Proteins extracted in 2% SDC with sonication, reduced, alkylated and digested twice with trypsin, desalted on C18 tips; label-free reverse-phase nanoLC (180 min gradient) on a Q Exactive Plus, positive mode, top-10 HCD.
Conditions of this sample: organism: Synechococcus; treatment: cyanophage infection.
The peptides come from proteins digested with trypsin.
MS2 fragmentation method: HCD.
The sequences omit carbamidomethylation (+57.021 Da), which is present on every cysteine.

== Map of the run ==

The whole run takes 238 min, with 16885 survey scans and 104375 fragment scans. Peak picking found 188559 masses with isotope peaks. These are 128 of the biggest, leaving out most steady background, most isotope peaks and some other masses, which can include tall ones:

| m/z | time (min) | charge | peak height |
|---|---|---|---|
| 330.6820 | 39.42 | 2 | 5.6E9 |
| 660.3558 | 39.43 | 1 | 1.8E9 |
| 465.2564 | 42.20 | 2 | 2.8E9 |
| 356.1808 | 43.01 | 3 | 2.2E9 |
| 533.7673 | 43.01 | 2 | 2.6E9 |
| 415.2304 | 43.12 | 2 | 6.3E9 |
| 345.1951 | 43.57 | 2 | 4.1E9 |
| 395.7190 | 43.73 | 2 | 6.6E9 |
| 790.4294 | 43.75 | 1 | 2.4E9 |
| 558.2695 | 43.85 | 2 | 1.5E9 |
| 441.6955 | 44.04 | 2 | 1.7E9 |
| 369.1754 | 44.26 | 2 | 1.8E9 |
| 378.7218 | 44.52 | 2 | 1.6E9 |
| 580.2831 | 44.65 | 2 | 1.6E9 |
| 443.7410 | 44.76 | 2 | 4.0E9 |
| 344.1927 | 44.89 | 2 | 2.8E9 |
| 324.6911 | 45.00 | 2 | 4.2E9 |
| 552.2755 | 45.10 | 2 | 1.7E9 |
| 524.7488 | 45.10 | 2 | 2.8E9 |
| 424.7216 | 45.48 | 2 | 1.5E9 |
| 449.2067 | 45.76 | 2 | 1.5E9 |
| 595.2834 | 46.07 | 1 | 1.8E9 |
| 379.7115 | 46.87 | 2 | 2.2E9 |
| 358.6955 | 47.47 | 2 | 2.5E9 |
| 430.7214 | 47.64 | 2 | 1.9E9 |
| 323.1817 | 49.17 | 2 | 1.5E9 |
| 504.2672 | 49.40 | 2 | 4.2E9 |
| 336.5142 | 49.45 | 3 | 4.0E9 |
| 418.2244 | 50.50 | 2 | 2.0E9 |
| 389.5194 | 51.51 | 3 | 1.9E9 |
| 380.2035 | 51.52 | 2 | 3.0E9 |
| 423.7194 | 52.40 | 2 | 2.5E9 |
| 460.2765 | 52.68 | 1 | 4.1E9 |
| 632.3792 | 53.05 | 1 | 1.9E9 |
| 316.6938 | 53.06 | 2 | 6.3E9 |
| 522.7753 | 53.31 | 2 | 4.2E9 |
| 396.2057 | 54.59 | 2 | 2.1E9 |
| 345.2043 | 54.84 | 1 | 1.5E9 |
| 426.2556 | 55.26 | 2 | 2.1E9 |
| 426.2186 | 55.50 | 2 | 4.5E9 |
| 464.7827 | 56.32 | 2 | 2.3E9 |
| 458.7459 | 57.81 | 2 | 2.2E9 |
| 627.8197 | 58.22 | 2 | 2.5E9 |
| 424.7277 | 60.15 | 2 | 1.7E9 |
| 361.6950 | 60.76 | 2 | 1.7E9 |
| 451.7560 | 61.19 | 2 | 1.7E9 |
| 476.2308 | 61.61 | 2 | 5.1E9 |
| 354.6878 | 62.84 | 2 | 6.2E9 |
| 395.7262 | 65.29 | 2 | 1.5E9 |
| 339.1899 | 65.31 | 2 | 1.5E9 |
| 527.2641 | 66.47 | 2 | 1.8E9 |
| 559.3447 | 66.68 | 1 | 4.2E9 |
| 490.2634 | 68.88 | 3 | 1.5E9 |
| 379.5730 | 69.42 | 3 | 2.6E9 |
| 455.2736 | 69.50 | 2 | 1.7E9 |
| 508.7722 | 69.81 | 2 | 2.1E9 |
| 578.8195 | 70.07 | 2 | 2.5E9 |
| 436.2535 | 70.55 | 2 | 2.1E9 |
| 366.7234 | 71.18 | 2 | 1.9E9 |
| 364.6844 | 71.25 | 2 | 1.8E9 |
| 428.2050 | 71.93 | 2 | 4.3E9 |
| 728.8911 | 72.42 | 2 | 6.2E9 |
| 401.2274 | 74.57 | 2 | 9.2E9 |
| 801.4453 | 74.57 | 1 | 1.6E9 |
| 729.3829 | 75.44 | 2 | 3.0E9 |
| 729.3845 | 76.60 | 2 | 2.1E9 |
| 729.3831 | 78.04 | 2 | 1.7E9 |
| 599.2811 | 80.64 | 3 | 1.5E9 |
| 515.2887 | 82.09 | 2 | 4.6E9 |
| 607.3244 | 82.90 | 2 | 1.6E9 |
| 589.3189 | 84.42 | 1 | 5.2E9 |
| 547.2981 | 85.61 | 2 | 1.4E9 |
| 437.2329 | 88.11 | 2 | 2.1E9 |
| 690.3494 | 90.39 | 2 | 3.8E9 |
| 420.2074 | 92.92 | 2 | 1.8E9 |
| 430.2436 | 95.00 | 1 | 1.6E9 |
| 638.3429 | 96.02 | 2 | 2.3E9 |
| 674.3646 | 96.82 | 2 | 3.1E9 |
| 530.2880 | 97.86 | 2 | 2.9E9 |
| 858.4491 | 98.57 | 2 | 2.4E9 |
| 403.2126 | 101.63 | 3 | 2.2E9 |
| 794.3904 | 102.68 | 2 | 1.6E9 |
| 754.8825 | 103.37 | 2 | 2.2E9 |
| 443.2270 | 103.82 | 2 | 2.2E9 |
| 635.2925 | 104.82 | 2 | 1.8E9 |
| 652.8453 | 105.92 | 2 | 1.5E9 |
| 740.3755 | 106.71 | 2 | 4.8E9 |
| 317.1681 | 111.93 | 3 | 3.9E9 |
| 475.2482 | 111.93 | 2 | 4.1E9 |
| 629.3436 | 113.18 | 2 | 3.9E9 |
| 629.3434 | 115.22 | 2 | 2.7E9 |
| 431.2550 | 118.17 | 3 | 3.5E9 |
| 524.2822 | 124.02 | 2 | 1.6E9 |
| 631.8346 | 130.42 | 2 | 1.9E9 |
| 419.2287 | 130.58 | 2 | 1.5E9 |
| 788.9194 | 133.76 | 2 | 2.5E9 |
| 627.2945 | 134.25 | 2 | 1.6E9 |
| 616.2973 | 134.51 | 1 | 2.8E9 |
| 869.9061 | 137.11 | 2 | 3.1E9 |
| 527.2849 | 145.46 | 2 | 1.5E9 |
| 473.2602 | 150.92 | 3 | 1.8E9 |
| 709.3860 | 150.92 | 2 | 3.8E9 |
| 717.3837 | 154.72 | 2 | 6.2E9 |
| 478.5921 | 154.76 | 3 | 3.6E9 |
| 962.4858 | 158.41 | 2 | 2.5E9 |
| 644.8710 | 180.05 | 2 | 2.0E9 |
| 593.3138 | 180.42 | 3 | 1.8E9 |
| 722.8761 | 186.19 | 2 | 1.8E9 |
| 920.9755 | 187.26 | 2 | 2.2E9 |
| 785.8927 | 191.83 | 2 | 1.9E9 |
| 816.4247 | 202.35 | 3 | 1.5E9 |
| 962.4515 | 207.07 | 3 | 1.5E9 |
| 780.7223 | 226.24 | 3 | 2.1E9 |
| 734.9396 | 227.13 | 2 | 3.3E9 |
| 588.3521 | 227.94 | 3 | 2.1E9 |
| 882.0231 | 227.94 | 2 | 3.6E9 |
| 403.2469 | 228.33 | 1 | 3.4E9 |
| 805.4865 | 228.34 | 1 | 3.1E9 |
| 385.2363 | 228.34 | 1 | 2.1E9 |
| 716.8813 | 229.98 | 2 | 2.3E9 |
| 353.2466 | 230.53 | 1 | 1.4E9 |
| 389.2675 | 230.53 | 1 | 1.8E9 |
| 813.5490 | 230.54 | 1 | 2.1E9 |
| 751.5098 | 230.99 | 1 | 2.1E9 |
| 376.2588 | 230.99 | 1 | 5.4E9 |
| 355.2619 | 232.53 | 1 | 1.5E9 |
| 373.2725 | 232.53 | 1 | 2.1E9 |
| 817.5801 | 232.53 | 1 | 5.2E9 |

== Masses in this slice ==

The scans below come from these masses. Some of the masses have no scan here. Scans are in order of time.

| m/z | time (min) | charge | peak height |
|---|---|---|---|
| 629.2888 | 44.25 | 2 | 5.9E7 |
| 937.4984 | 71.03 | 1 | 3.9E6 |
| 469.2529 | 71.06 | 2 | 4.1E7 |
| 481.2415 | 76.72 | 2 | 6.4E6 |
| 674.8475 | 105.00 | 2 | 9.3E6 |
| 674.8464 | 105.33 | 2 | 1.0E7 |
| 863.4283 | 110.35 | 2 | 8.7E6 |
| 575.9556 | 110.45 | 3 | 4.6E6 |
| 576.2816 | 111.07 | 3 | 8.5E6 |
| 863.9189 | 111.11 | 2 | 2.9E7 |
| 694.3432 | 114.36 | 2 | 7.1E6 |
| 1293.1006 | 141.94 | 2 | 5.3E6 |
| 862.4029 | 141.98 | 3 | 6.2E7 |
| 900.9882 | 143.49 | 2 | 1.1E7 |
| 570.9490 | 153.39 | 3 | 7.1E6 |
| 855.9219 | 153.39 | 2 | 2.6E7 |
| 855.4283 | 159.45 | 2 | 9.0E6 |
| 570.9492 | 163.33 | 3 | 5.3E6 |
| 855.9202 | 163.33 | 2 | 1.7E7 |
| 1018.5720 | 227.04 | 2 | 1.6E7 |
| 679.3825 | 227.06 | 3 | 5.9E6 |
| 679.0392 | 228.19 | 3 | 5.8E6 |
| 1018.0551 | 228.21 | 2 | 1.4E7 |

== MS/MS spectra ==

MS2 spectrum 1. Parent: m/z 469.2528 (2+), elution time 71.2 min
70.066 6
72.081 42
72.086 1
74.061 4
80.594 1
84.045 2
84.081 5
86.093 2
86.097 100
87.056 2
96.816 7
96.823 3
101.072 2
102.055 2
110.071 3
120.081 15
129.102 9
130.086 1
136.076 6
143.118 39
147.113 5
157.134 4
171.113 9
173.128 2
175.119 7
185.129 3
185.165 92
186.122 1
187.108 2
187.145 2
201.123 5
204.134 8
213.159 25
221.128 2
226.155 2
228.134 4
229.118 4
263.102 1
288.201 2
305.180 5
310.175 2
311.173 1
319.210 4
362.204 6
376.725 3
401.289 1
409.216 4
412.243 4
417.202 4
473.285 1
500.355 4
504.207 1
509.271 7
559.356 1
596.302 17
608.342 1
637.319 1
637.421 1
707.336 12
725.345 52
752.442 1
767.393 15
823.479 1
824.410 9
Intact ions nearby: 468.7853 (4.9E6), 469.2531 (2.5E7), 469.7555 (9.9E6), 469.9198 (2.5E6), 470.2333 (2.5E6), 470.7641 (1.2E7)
Assigned peaks: 147.113 -> y1 +K | 204.134 -> y2 +G | 305.180 -> y3 +T | 362.204 -> y4 +G | 509.271 -> y5 +F | 596.302 -> y6 +S | 725.345 -> y7 +E | 824.410 -> y8 +V | 213.159 -> b2 +LV | 129.102 -> y1-H2O | 130.086 -> y1-NH3 | 186.122 -> y2-H2O | 187.108 -> y2-NH3 | 707.336 -> y7-H2O | 185.165 -> a2 | 201.123 -> int VE-CO | 229.118 -> int VE | 72.081 -> imm. V | 74.061 -> imm. T | 84.045 -> imm. E-H2O | 84.081 -> imm. K-NH3 | 86.097 -> imm. L/I | 102.055 -> imm. E | 120.081 -> imm. F
Hits:
1. LVESFGTGK 99%

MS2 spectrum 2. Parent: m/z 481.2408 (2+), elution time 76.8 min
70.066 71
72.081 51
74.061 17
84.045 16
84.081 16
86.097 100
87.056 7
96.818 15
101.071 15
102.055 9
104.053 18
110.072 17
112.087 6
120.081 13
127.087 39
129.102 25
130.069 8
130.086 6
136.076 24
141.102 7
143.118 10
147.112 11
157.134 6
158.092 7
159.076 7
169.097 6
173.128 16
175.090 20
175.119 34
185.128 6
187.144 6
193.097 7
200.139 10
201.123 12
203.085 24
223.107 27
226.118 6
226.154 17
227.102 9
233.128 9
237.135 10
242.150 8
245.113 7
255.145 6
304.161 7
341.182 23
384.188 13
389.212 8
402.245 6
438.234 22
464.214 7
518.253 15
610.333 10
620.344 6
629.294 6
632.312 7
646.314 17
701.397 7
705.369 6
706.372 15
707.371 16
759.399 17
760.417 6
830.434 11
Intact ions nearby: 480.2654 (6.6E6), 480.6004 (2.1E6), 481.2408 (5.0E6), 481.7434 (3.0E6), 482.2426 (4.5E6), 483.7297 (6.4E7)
Assigned peaks: 175.119 -> y1 +R | 389.212 -> y3 +VD | 518.253 -> y4 +E | 646.314 -> y5 +Q | 759.399 -> y6 +L | 830.434 -> y7 +A | 203.085 -> b2 +MA | 158.092 -> y1-NH3 | 175.090 -> a2 | 72.081 -> imm. V | 84.045 -> imm. E-H2O | 86.097 -> imm. L/I | 101.071 -> imm. Q | 102.055 -> imm. E | 104.053 -> imm. M | 112.087 -> imm. R-NH3
Hits:
1. MALQEVDR 99%

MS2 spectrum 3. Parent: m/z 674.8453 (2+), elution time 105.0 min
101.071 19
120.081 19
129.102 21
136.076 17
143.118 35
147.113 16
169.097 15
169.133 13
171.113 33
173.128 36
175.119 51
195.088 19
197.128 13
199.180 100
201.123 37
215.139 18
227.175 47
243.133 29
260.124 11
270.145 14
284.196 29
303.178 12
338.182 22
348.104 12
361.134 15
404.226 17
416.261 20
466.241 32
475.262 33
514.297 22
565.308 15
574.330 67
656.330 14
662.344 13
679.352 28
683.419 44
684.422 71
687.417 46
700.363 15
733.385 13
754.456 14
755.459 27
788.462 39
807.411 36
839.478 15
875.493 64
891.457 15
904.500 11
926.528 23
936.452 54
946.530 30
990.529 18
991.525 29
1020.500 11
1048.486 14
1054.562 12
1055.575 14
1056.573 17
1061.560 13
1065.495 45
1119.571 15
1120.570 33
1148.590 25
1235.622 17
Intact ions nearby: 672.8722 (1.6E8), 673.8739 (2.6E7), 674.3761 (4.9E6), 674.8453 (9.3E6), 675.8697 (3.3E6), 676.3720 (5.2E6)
Assigned peaks: 175.119 -> y1 +R | 338.182 -> y2 +Y | 466.241 -> y3 +Q | 565.308 -> y4 +V | 679.352 -> y5 +N | 807.411 -> y6 +Q | 936.452 -> y7 +E | 1065.495 -> y8 +E | 171.113 -> b2 +GL | 284.196 -> b3 +L | 143.118 -> a2 | 101.071 -> imm. Q | 136.076 -> imm. Y
Hits:
1. GLLEEQNVQYR 99%

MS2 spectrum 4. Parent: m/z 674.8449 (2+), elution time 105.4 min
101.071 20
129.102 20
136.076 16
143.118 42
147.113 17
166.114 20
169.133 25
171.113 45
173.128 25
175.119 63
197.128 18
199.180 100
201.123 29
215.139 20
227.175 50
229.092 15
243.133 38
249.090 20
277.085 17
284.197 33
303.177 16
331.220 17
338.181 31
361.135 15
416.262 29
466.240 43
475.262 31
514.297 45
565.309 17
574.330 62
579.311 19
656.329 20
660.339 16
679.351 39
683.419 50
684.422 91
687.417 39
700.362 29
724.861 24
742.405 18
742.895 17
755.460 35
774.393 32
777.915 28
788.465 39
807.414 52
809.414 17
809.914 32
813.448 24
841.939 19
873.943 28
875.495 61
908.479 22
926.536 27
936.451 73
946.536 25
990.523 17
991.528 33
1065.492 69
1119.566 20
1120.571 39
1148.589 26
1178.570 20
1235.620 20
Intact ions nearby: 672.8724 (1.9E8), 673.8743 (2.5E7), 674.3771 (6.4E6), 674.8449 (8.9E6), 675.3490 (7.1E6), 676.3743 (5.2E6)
Same precursor as scan 3 and at about the same time. The peaks in common include that scan's y1, y2, y3, y4, y5, y6, y7 and y8.
Assigned peaks: 175.119 -> y1 +R | 338.181 -> y2 +Y | 466.240 -> y3 +Q | 565.309 -> y4 +V | 679.351 -> y5 +N | 807.414 -> y6 +Q | 936.451 -> y7 +E | 1065.492 -> y8 +E | 1178.570 -> y9 +L | 171.113 -> b2 +GL | 284.197 -> b3 +L | 143.118 -> a2 | 101.071 -> imm. Q | 136.076 -> imm. Y
Hits:
1. GLLEEQNVQYR 99%

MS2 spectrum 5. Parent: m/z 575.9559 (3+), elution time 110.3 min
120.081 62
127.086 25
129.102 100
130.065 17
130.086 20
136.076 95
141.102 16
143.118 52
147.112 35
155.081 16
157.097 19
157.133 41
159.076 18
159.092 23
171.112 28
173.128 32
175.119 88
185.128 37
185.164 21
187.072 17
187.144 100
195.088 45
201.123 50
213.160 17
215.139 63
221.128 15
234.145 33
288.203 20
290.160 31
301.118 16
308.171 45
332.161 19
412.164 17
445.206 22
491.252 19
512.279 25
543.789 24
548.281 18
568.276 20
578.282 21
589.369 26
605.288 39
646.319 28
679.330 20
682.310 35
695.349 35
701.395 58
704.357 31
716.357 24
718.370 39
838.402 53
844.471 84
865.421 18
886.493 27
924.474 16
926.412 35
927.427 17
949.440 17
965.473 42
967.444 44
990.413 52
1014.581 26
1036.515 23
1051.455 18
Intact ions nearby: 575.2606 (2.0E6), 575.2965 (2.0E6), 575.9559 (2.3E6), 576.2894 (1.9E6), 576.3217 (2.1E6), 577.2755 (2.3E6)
Assigned peaks: 147.112 -> y1 +K | 234.145 -> y2 +S | 568.276 -> y5 +NGY | 682.310 -> y6 +N | 838.402 -> y8 +GV | 967.444 -> y9 +E | 215.139 -> b2 +TL | 646.319 -> b6 | 129.102 -> y1-H2O | 130.086 -> y1-NH3 | 949.440 -> y9-H2O | 605.288 -> y11-H2O++ | 187.144 -> a2 | 136.076 -> imm. Y
Hits:
1. TLVANM[+15.9949]IEGVNNGYSK 99%

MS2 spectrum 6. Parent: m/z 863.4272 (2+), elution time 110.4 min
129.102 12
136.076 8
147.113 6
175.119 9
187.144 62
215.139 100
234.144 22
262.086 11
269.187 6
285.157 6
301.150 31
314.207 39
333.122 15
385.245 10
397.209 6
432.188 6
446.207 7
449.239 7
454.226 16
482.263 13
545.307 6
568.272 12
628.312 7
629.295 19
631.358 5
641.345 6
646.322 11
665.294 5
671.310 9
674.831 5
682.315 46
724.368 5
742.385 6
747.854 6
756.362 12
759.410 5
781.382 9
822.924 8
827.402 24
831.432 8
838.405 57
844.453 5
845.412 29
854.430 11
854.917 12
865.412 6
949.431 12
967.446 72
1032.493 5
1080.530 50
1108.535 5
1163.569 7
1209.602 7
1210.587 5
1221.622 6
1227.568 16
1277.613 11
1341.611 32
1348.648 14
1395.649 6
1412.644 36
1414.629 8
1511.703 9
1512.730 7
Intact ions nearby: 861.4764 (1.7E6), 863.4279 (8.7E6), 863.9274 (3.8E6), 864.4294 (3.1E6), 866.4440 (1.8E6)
The same neutral mass as scan 5, at another charge and at about the same time. The peaks in common include that scan's b2, b6, y1, y2, y5, y6, y8 and y9.
Assigned peaks: 147.113 -> y1 +K | 234.144 -> y2 +S | 397.209 -> y3 +Y | 454.226 -> y4 +G | 568.272 -> y5 +N | 682.315 -> y6 +N | 781.382 -> y7 +V | 838.405 -> y8 +G | 967.446 -> y9 +E | 1080.530 -> y10 +I | 1227.568 -> y11 +M[+15.9949] | 1341.611 -> y12 +N | 671.310 -> y12++ | 1412.644 -> y13 +A | 1511.703 -> y14 +V | 756.362 -> y14++ | 215.139 -> b2 +TL | 314.207 -> b3 +V | 385.245 -> b4 +A | 646.322 -> b6 +NM[+15.9949] | 759.410 -> b7 +I | 129.102 -> y1-H2O | 665.294 -> y6-NH3 | 949.431 -> y9-H2O | 1163.569 -> y11-CH4SO | 1277.613 -> y12-CH4SO | 1348.648 -> y13-CH4SO | 747.854 -> y14-NH3++ | 482.263 -> b5-NH3 | 628.312 -> b6-H2O | 629.295 -> b6-NH3 | 742.385 -> b7-NH3 | 187.144 -> a2 | 831.432 -> parent-CH4SO++ | 854.430 -> parent-H2O++ | 854.917 -> parent-NH3++ | 262.086 -> int NM[+15.9949] | 285.157 -> int VAN | 333.122 -> int ANM[+15.9949] | 432.188 -> int VANM[+15.9949] | 446.207 -> int ANM[+15.9949]I | 136.076 -> imm. Y
Hits:
1. TLVANM[+15.9949]IEGVNNGYSK 99%

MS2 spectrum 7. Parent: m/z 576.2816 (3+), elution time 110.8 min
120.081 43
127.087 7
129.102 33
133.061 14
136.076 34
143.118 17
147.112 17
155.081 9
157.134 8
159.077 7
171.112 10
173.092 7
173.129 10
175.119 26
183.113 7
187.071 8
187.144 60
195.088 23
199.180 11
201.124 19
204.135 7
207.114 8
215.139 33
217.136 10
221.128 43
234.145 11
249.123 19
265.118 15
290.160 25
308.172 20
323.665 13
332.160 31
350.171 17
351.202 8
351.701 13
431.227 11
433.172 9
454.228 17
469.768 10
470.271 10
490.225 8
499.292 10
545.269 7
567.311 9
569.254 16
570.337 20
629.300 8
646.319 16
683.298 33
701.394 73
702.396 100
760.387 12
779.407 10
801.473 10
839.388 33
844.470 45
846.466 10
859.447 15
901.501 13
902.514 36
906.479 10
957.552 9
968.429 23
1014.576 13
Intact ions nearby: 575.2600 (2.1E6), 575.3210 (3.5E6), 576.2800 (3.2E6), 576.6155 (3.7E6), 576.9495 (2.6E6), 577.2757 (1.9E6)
Compared with scan 5, this peptide measures about 0.98 Da heavier. Shared peaks include scan 5's b2, b6, y1 and y2. Shifted by that mass: that scan's y5 to 569.254, y6 to 683.298, y8 to 839.388, y9 to 968.429.
Assigned peaks: 147.112 -> y1 +K | 234.145 -> y2 +S | 454.228 -> y4 +GY | 569.254 -> y5 +N[+0.9840] | 683.298 -> y6 +N | 839.388 -> y8 +GV | 968.429 -> y9 +E | 215.139 -> b2 +TL | 499.292 -> b5 +VAN | 646.319 -> b6 +M[+15.9949] | 129.102 -> y1-H2O | 629.300 -> b6-NH3 | 187.144 -> a2 | 136.076 -> imm. Y
Hits:
1. TLVANM[+15.9949]IEGVNN[+0.9840]GYSK 98%

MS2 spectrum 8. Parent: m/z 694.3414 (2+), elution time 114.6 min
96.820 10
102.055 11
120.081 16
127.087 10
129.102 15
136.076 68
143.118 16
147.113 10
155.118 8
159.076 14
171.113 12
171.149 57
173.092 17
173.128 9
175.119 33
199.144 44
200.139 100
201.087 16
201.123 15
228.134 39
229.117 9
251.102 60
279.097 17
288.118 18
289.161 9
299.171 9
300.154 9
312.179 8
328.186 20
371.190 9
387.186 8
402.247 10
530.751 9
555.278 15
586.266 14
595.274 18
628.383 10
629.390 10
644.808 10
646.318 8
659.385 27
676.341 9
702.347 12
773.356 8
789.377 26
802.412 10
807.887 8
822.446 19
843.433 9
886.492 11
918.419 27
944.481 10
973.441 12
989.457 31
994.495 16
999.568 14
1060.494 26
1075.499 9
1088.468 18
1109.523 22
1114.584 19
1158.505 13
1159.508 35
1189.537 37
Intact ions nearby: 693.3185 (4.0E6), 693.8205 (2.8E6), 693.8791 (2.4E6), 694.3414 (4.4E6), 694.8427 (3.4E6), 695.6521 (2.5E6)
Assigned peaks: 175.119 -> y1 +R | 312.179 -> y2 +H | 555.278 -> y4 +GW | 702.347 -> y5 +F | 789.377 -> y6 +S | 918.419 -> y7 +E | 989.457 -> y8 +A | 1060.494 -> y9 +A | 530.751 -> y9++ | 1189.537 -> y10 +E | 595.274 -> y10++ | 644.808 -> y11++ +V | 199.144 -> b2 +VV | 328.186 -> b3 +E | 586.266 -> y10-H2O++ | 171.149 -> a2 | 288.118 -> int AES | 300.154 -> int VEA | 371.190 -> int VEAA | 102.055 -> imm. E | 120.081 -> imm. F
Hits:
1. VVEAAESFGWHR 99%

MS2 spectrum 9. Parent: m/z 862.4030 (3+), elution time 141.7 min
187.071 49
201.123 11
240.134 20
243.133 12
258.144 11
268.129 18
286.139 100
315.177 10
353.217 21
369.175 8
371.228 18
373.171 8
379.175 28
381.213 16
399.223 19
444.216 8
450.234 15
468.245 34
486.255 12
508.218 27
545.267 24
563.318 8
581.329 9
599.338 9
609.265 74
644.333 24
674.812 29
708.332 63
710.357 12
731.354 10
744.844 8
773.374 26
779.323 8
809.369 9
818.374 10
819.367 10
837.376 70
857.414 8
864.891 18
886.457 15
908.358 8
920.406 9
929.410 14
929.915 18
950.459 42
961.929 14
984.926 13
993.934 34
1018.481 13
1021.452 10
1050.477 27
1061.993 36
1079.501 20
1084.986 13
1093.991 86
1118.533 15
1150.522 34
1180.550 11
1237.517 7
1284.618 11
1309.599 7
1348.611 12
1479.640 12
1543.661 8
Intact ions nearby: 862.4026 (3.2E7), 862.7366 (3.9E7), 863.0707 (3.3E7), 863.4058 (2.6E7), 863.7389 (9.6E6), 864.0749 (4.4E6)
Assigned peaks: 379.175 -> y3 +GM[+15.9949]R | 508.218 -> y4 +E | 609.265 -> y5 +T | 708.332 -> y6 +V | 837.376 -> y7 +E | 950.459 -> y8 +L | 1079.501 -> y9 +E | 1180.550 -> y10 +T | 1309.599 -> y11 +E | 1543.661 -> y13 +SM[+15.9949] | 864.891 -> y15++ +GK | 929.410 -> y16++ +E | 993.934 -> y17++ +E | 1050.477 -> y18++ +L | 1093.991 -> y19++ +S | 187.071 -> b2 +EG | 286.139 -> b3 +V | 399.223 -> b4 +I | 486.255 -> b5 +S | 599.338 -> b6 +L | 818.374 -> b15++ | 315.177 -> y3-CH4SO | 444.216 -> y4-CH4SO | 545.267 -> y5-CH4SO | 644.333 -> y6-CH4SO | 773.374 -> y7-CH4SO | 819.367 -> y7-H2O | 886.457 -> y8-CH4SO | 920.406 -> y16-H2O++ | 961.929 -> y17-CH4SO++ | 984.926 -> y17-H2O++ | 1018.481 -> y18-CH4SO++ | 1061.993 -> y19-CH4SO++ | 1084.986 -> y19-H2O++ | 268.129 -> b3-H2O | 381.213 -> b4-H2O | 468.245 -> b5-H2O | 581.329 -> b6-H2O | 744.844 -> b14-H2O++ | 809.369 -> b15-H2O++ | 258.144 -> a3 | 371.228 -> a4 | 201.123 -> int IS | 243.133 -> int LE | 929.915 -> y16++ isotope
Hits:
1. EGVISLEEGKSM[+15.9949]ETELEVTEGM[+15.9949]R 99%

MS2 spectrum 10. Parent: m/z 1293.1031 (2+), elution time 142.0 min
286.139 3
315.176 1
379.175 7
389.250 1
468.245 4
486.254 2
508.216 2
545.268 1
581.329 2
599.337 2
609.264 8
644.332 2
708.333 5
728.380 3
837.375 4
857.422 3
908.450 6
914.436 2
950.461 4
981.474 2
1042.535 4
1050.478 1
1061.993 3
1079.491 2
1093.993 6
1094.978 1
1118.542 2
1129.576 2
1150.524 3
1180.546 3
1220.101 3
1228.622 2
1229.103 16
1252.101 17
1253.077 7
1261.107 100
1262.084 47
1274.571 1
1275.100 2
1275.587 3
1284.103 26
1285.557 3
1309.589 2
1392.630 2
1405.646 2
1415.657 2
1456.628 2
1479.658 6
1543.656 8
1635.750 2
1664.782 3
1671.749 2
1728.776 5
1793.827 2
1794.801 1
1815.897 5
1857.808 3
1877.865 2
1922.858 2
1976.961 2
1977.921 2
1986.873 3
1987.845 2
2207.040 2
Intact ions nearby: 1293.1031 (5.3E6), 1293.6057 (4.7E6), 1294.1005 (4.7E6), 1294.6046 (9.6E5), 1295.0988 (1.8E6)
The same neutral mass as scan 9, at another charge and at about the same time. Recurring here: scan 9's y7, y8, y9, y10, y11, y13, y18++ and y19++.
Assigned peaks: 379.175 -> y3 +GM[+15.9949]R | 508.216 -> y4 +E | 609.264 -> y5 +T | 708.333 -> y6 +V | 837.375 -> y7 +E | 950.461 -> y8 +L | 1079.491 -> y9 +E | 1180.546 -> y10 +T | 1309.589 -> y11 +E | 1456.628 -> y12 +M[+15.9949] | 1543.656 -> y13 +S | 1671.749 -> y14 +K | 1728.776 -> y15 +G | 1857.808 -> y16 +E | 1986.873 -> y17 +E | 1050.478 -> y18++ +L | 1093.993 -> y19++ +S | 1150.524 -> y20++ +I | 286.139 -> b3 +EGV | 486.254 -> b5 +IS | 599.337 -> b6 +L | 728.380 -> b7 +E | 857.422 -> b8 +E | 914.436 -> b9 +G | 1042.535 -> b10 +K | 1129.576 -> b11 +S | 1405.646 -> b13 +M[+15.9949]E | 1635.750 -> b15 +TE | 1877.865 -> b17 +LE | 2207.040 -> b20 +VTE | 315.176 -> y3-CH4SO | 545.268 -> y5-CH4SO | 644.332 -> y6-CH4SO | 1392.630 -> y12-CH4SO | 1479.658 -> y13-CH4SO | 1664.782 -> y15-CH4SO | 1793.827 -> y16-CH4SO | 1922.858 -> y17-CH4SO | 1061.993 -> y19-CH4SO++ | 468.245 -> b5-H2O | 581.329 -> b6-H2O | 1261.107 -> parent-CH4SO++ | 1284.103 -> parent-H2O++
Hits:
1. EGVISLEEGKSM[+15.9949]ETELEVTEGM[+15.9949]R 99%

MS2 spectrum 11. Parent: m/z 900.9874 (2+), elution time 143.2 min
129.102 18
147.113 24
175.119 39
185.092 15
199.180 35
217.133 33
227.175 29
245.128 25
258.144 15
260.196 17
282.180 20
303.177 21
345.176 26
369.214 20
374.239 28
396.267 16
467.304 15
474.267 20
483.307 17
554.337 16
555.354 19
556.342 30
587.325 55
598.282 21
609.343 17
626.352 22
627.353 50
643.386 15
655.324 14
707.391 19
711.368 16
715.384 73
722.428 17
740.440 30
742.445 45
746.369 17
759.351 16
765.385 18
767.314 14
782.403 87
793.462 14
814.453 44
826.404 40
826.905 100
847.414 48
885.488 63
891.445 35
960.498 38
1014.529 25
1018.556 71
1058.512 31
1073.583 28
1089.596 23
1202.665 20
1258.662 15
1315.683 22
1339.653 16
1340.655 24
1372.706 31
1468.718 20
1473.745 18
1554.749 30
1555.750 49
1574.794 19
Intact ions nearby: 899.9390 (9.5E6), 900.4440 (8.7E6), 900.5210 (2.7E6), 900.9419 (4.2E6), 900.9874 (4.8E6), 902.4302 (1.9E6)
Assigned peaks: 147.113 -> y1 +K | 746.369 -> y7 | 847.414 -> y8 +T | 960.498 -> y9 +L | 1073.583 -> y10 +L | 1258.662 -> y13 +GGA | 1315.683 -> y14 +G | 1372.706 -> y15 +G | 1473.745 -> y16 +T | 1574.794 -> y17 +T | 227.175 -> b2 +LI | 129.102 -> y1-H2O | 199.180 -> a2
Hits:
1. LITTGGGGALLTNDADLAK 99%

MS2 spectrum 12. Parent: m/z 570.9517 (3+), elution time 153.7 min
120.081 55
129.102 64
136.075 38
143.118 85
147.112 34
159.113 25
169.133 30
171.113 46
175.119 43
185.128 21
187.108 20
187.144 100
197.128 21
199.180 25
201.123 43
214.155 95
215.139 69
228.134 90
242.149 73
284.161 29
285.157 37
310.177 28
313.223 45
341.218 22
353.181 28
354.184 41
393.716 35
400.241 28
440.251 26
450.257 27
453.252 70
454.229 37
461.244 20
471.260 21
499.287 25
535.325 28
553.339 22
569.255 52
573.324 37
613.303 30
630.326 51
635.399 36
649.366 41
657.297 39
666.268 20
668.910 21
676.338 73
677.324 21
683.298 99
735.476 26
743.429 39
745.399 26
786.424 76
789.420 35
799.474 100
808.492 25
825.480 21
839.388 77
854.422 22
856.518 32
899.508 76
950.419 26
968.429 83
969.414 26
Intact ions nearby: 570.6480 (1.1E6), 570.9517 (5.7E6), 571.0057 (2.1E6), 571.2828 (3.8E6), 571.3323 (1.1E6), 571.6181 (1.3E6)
Compared with scan 7, the neutral mass is about 15.99 Da lighter. Shared peaks include that scan's b2, b5, y1, y4, y5, y6, y8 and y9. Moved by the same mass: scan 7's b6 to 630.326.
Assigned peaks: 147.112 -> y1 +K | 454.229 -> y4 +GYS | 569.255 -> y5 +N[+0.9840] | 683.298 -> y6 +N | 839.388 -> y8 +GV | 968.429 -> y9 +E | 215.139 -> b2 +TL | 499.287 -> b5 +VAN | 630.326 -> b6 +M | 129.102 -> y1-H2O | 666.268 -> y6-NH3 | 950.419 -> y9-H2O | 197.128 -> b2-H2O | 613.303 -> b6-NH3 | 187.144 -> a2 | 285.157 -> int VAN | 136.075 -> imm. Y
Hits:
1. TLVANMIEGVNN[+0.9840]GYSK 98%

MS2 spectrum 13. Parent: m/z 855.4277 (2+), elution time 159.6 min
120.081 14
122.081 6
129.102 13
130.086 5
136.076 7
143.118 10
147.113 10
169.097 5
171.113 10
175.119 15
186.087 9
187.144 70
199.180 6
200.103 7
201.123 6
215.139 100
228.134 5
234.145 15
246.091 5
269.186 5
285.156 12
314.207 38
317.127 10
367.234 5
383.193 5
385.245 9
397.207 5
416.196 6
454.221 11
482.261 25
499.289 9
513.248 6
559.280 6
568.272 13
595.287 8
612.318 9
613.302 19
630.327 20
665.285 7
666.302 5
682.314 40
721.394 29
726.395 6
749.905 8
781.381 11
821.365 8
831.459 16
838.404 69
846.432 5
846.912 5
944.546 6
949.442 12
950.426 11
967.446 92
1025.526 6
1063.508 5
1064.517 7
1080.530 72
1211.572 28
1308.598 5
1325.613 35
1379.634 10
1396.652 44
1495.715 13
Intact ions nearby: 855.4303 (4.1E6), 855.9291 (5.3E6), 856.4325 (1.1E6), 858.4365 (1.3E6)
Relative to scan 12, this peptide measures about 0.99 Da lighter. Shared peaks include scan 12's b2, b5, b6 and y1. Shifted by that mass: scan 12's y5 to 568.272, y6 to 682.314, y8 to 838.404, y9 to 967.446.
Assigned peaks: 147.113 -> y1 +K | 234.145 -> y2 +S | 397.207 -> y3 +Y | 568.272 -> y5 +NG | 682.314 -> y6 +N | 781.381 -> y7 +V | 838.404 -> y8 +G | 967.446 -> y9 +E | 1080.530 -> y10 +I | 1211.572 -> y11 +M | 1325.613 -> y12 +N | 1396.652 -> y13 +A | 1495.715 -> y14 +V | 215.139 -> b2 +TL | 314.207 -> b3 +V | 385.245 -> b4 +A | 499.289 -> b5 +N | 630.327 -> b6 +M | 129.102 -> y1-H2O | 130.086 -> y1-NH3 | 665.285 -> y6-NH3 | 949.442 -> y9-H2O | 950.426 -> y9-NH3 | 1063.508 -> y10-NH3 | 1308.598 -> y12-NH3 | 1379.634 -> y13-NH3 | 367.234 -> b4-H2O | 482.261 -> b5-NH3 | 612.318 -> b6-H2O | 613.302 -> b6-NH3 | 187.144 -> a2 | 846.912 -> parent-NH3++ | 143.118 -> int VA-CO | 171.113 -> int VA | 186.087 -> int AN | 246.091 -> int NM | 285.156 -> int VAN | 317.127 -> int ANM | 416.196 -> int VANM | 136.076 -> imm. Y
Hits:
1. TLVANMIEGVNNGYSK 99%

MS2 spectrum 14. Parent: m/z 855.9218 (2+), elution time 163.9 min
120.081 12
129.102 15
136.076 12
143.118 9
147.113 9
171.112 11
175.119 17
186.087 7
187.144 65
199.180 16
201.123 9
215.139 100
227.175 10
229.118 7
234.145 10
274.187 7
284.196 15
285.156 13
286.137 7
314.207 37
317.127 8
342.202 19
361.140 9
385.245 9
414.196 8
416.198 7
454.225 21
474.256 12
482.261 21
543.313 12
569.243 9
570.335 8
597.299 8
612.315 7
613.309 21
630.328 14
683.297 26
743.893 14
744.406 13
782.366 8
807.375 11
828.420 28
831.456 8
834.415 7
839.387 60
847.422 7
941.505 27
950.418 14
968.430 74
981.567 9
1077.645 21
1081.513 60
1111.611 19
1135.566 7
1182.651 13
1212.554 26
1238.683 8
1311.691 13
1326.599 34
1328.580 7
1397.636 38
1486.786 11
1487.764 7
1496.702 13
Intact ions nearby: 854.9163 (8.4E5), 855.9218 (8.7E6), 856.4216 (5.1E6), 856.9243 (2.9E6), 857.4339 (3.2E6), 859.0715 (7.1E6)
Same neutral mass as scan 12, at another charge, but 10 min later. Shared peaks include scan 12's b2, b6, y1, y4, y6, y8 and y9.
Assigned peaks: 147.113 -> y1 +K | 234.145 -> y2 +S | 454.225 -> y4 +GY | 683.297 -> y6 +NN[+0.9840] | 782.366 -> y7 +V | 839.387 -> y8 +G | 968.430 -> y9 +E | 1081.513 -> y10 +I | 1212.554 -> y11 +M | 1326.599 -> y12 +N | 1397.636 -> y13 +A | 1496.702 -> y14 +V | 215.139 -> b2 +TL | 314.207 -> b3 +V | 385.245 -> b4 +A | 630.328 -> b6 +NM | 129.102 -> y1-H2O | 950.418 -> y9-H2O | 482.261 -> b5-NH3 | 612.315 -> b6-H2O | 187.144 -> a2 | 143.118 -> int VA-CO | 171.112 -> int VA | 186.087 -> int AN | 284.196 -> int LVA | 285.156 -> int VAN | 286.137 -> int EGV | 317.127 -> int ANM | 416.198 -> int VANM | 136.076 -> imm. Y
Hits:
1. TLVANMIEGVNN[+0.9840]GYSK 90%
2. TLVANMIEGVN[+0.9840]NGYSK 5%
The site of the modification is ambiguous.

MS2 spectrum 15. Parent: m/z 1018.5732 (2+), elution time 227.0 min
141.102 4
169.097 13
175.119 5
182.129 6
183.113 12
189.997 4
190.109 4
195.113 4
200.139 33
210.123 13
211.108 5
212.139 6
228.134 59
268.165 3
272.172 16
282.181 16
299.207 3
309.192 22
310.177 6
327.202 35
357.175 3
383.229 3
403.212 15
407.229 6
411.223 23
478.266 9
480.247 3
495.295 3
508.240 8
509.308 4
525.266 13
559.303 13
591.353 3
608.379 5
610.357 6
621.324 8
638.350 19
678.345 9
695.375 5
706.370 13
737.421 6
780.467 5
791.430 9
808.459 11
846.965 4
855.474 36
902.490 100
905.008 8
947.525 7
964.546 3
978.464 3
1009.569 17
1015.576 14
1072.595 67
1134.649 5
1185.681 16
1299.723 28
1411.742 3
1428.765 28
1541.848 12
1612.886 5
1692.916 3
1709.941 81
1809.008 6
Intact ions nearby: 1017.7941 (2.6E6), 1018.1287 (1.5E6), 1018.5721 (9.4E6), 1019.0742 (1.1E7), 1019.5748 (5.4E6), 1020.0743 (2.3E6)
Assigned peaks: 175.119 -> y1 +R | 272.172 -> y2 +P | 403.212 -> y3 +M | 559.303 -> y5 +GV | 706.370 -> y6 +F | 902.490 -> y8 +PV | 1015.576 -> y9 +L | 1072.595 -> y10 +G | 1185.681 -> y11 +L | 1299.723 -> y12 +N | 1428.765 -> y13 +E | 1541.848 -> y14 +L | 1612.886 -> y15 +A | 1709.941 -> y16 +P | 855.474 -> y16++ | 1809.008 -> y17 +V | 905.008 -> y17++ | 228.134 -> b2 +QV | 327.202 -> b3 +V | 495.295 -> b5 +PA | 608.379 -> b6 +L | 737.421 -> b7 +E | 964.546 -> b9 +NL | 1134.649 -> b11 +GL | 1411.742 -> y13-NH3 | 1692.916 -> y16-NH3 | 846.965 -> y16-NH3++ | 210.123 -> b2-H2O | 211.108 -> b2-NH3 | 309.192 -> b3-H2O | 310.177 -> b3-NH3 | 407.229 -> b4-NH3 | 478.266 -> b5-NH3 | 591.353 -> b6-NH3 | 947.525 -> b9-NH3 | 200.139 -> a2 | 299.207 -> a3 | 1009.569 -> parent-H2O++ | 141.102 -> int PA-CO | 169.097 -> int PA | 268.165 -> int VPA | 282.181 -> int PAL | 357.175 -> int LEN | 411.223 -> int PALE | 525.266 -> int PALEN | 638.350 -> int PALENL
Hits:
1. QVVPALENLGLPVFGVMPR 99%

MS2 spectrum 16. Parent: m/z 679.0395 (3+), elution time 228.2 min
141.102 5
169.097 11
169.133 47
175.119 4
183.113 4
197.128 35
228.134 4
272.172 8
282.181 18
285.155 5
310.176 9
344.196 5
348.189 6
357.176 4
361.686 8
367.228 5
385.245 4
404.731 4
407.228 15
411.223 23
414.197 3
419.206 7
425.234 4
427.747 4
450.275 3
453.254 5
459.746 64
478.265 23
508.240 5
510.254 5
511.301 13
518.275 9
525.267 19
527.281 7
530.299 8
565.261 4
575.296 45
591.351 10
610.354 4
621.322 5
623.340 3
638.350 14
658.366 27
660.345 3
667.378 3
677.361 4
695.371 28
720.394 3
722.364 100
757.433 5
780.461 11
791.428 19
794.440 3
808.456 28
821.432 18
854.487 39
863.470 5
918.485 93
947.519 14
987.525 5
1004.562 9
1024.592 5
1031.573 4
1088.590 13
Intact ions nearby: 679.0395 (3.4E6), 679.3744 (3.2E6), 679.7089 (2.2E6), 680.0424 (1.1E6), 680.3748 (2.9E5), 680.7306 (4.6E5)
Assigned peaks: 175.119 -> y1 +R | 272.172 -> y2 +P | 419.206 -> y3 +M[+15.9949] | 518.275 -> y4 +V | 575.296 -> y5 +G | 722.364 -> y6 +F | 361.686 -> y6++ | 821.432 -> y7 +V | 411.223 -> y7++ | 918.485 -> y8 +P | 459.746 -> y8++ | 1031.573 -> y9 +L | 1088.590 -> y10 +G | 658.366 -> y12++ +NL | 863.470 -> y16++ | 310.176 -> b3 +[-17.0265]-QVV | 407.228 -> b4 +P | 478.265 -> b5 +A | 591.351 -> b6 +L | 720.394 -> b7 +E | 947.519 -> b9 +NL | 511.301 -> y5-CH4SO | 757.433 -> y7-CH4SO | 854.487 -> y8-CH4SO | 427.747 -> y8-CH4SO++ | 1024.592 -> y10-CH4SO | 183.113 -> a2 | 282.181 -> a3 | 141.102 -> int PA-CO | 169.097 -> int PA | 169.133 -> int VP-CO | 197.128 -> int VP | 228.134 -> int NL | 285.155 -> int NLG | 344.196 -> int PVF | 357.176 -> int LEN | 414.197 -> int ENLG | 525.267 -> int PALEN | 638.350 -> int PALENL
Hits:
1. [-17.0265]-QVVPALENLGLPVFGVM[+15.9949]PR 99%

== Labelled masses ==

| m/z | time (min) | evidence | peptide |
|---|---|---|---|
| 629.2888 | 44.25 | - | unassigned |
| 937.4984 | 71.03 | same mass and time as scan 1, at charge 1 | LVESFGTGK |
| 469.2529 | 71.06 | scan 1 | LVESFGTGK |
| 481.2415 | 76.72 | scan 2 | MALQEVDR |
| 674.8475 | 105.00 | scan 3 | GLLEEQNVQYR |
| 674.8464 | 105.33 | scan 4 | GLLEEQNVQYR |
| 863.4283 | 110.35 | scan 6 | TLVANM[+15.9949]IEGVNNGYSK |
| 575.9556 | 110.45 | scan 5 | TLVANM[+15.9949]IEGVNNGYSK |
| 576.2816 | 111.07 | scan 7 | TLVANM[+15.9949]IEGVNN[+0.9840]GYSK |
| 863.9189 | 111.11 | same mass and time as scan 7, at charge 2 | TLVANM[+15.9949]IEGVNN[+0.9840]GYSK |
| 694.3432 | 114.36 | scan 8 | VVEAAESFGWHR |
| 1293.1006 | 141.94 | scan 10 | EGVISLEEGKSM[+15.9949]ETELEVTEGM[+15.9949]R |
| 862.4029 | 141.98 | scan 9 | EGVISLEEGKSM[+15.9949]ETELEVTEGM[+15.9949]R |
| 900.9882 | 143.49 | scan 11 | LITTGGGGALLTNDADLAK |
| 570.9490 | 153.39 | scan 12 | TLVANMIEGVNN[+0.9840]GYSK |
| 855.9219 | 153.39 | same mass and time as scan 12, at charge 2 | TLVANMIEGVNN[+0.9840]GYSK |
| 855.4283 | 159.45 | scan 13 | TLVANMIEGVNNGYSK |
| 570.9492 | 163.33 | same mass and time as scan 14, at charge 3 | TLVANMIEGVNN[+0.9840]GYSK (site uncertain) |
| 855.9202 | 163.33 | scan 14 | TLVANMIEGVNN[+0.9840]GYSK (site uncertain) |
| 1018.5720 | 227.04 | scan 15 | QVVPALENLGLPVFGVMPR |
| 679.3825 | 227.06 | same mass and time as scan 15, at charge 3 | QVVPALENLGLPVFGVMPR |
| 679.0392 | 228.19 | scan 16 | [-17.0265]-QVVPALENLGLPVFGVM[+15.9949]PR |
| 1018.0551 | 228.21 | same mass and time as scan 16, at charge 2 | [-17.0265]-QVVPALENLGLPVFGVM[+15.9949]PR |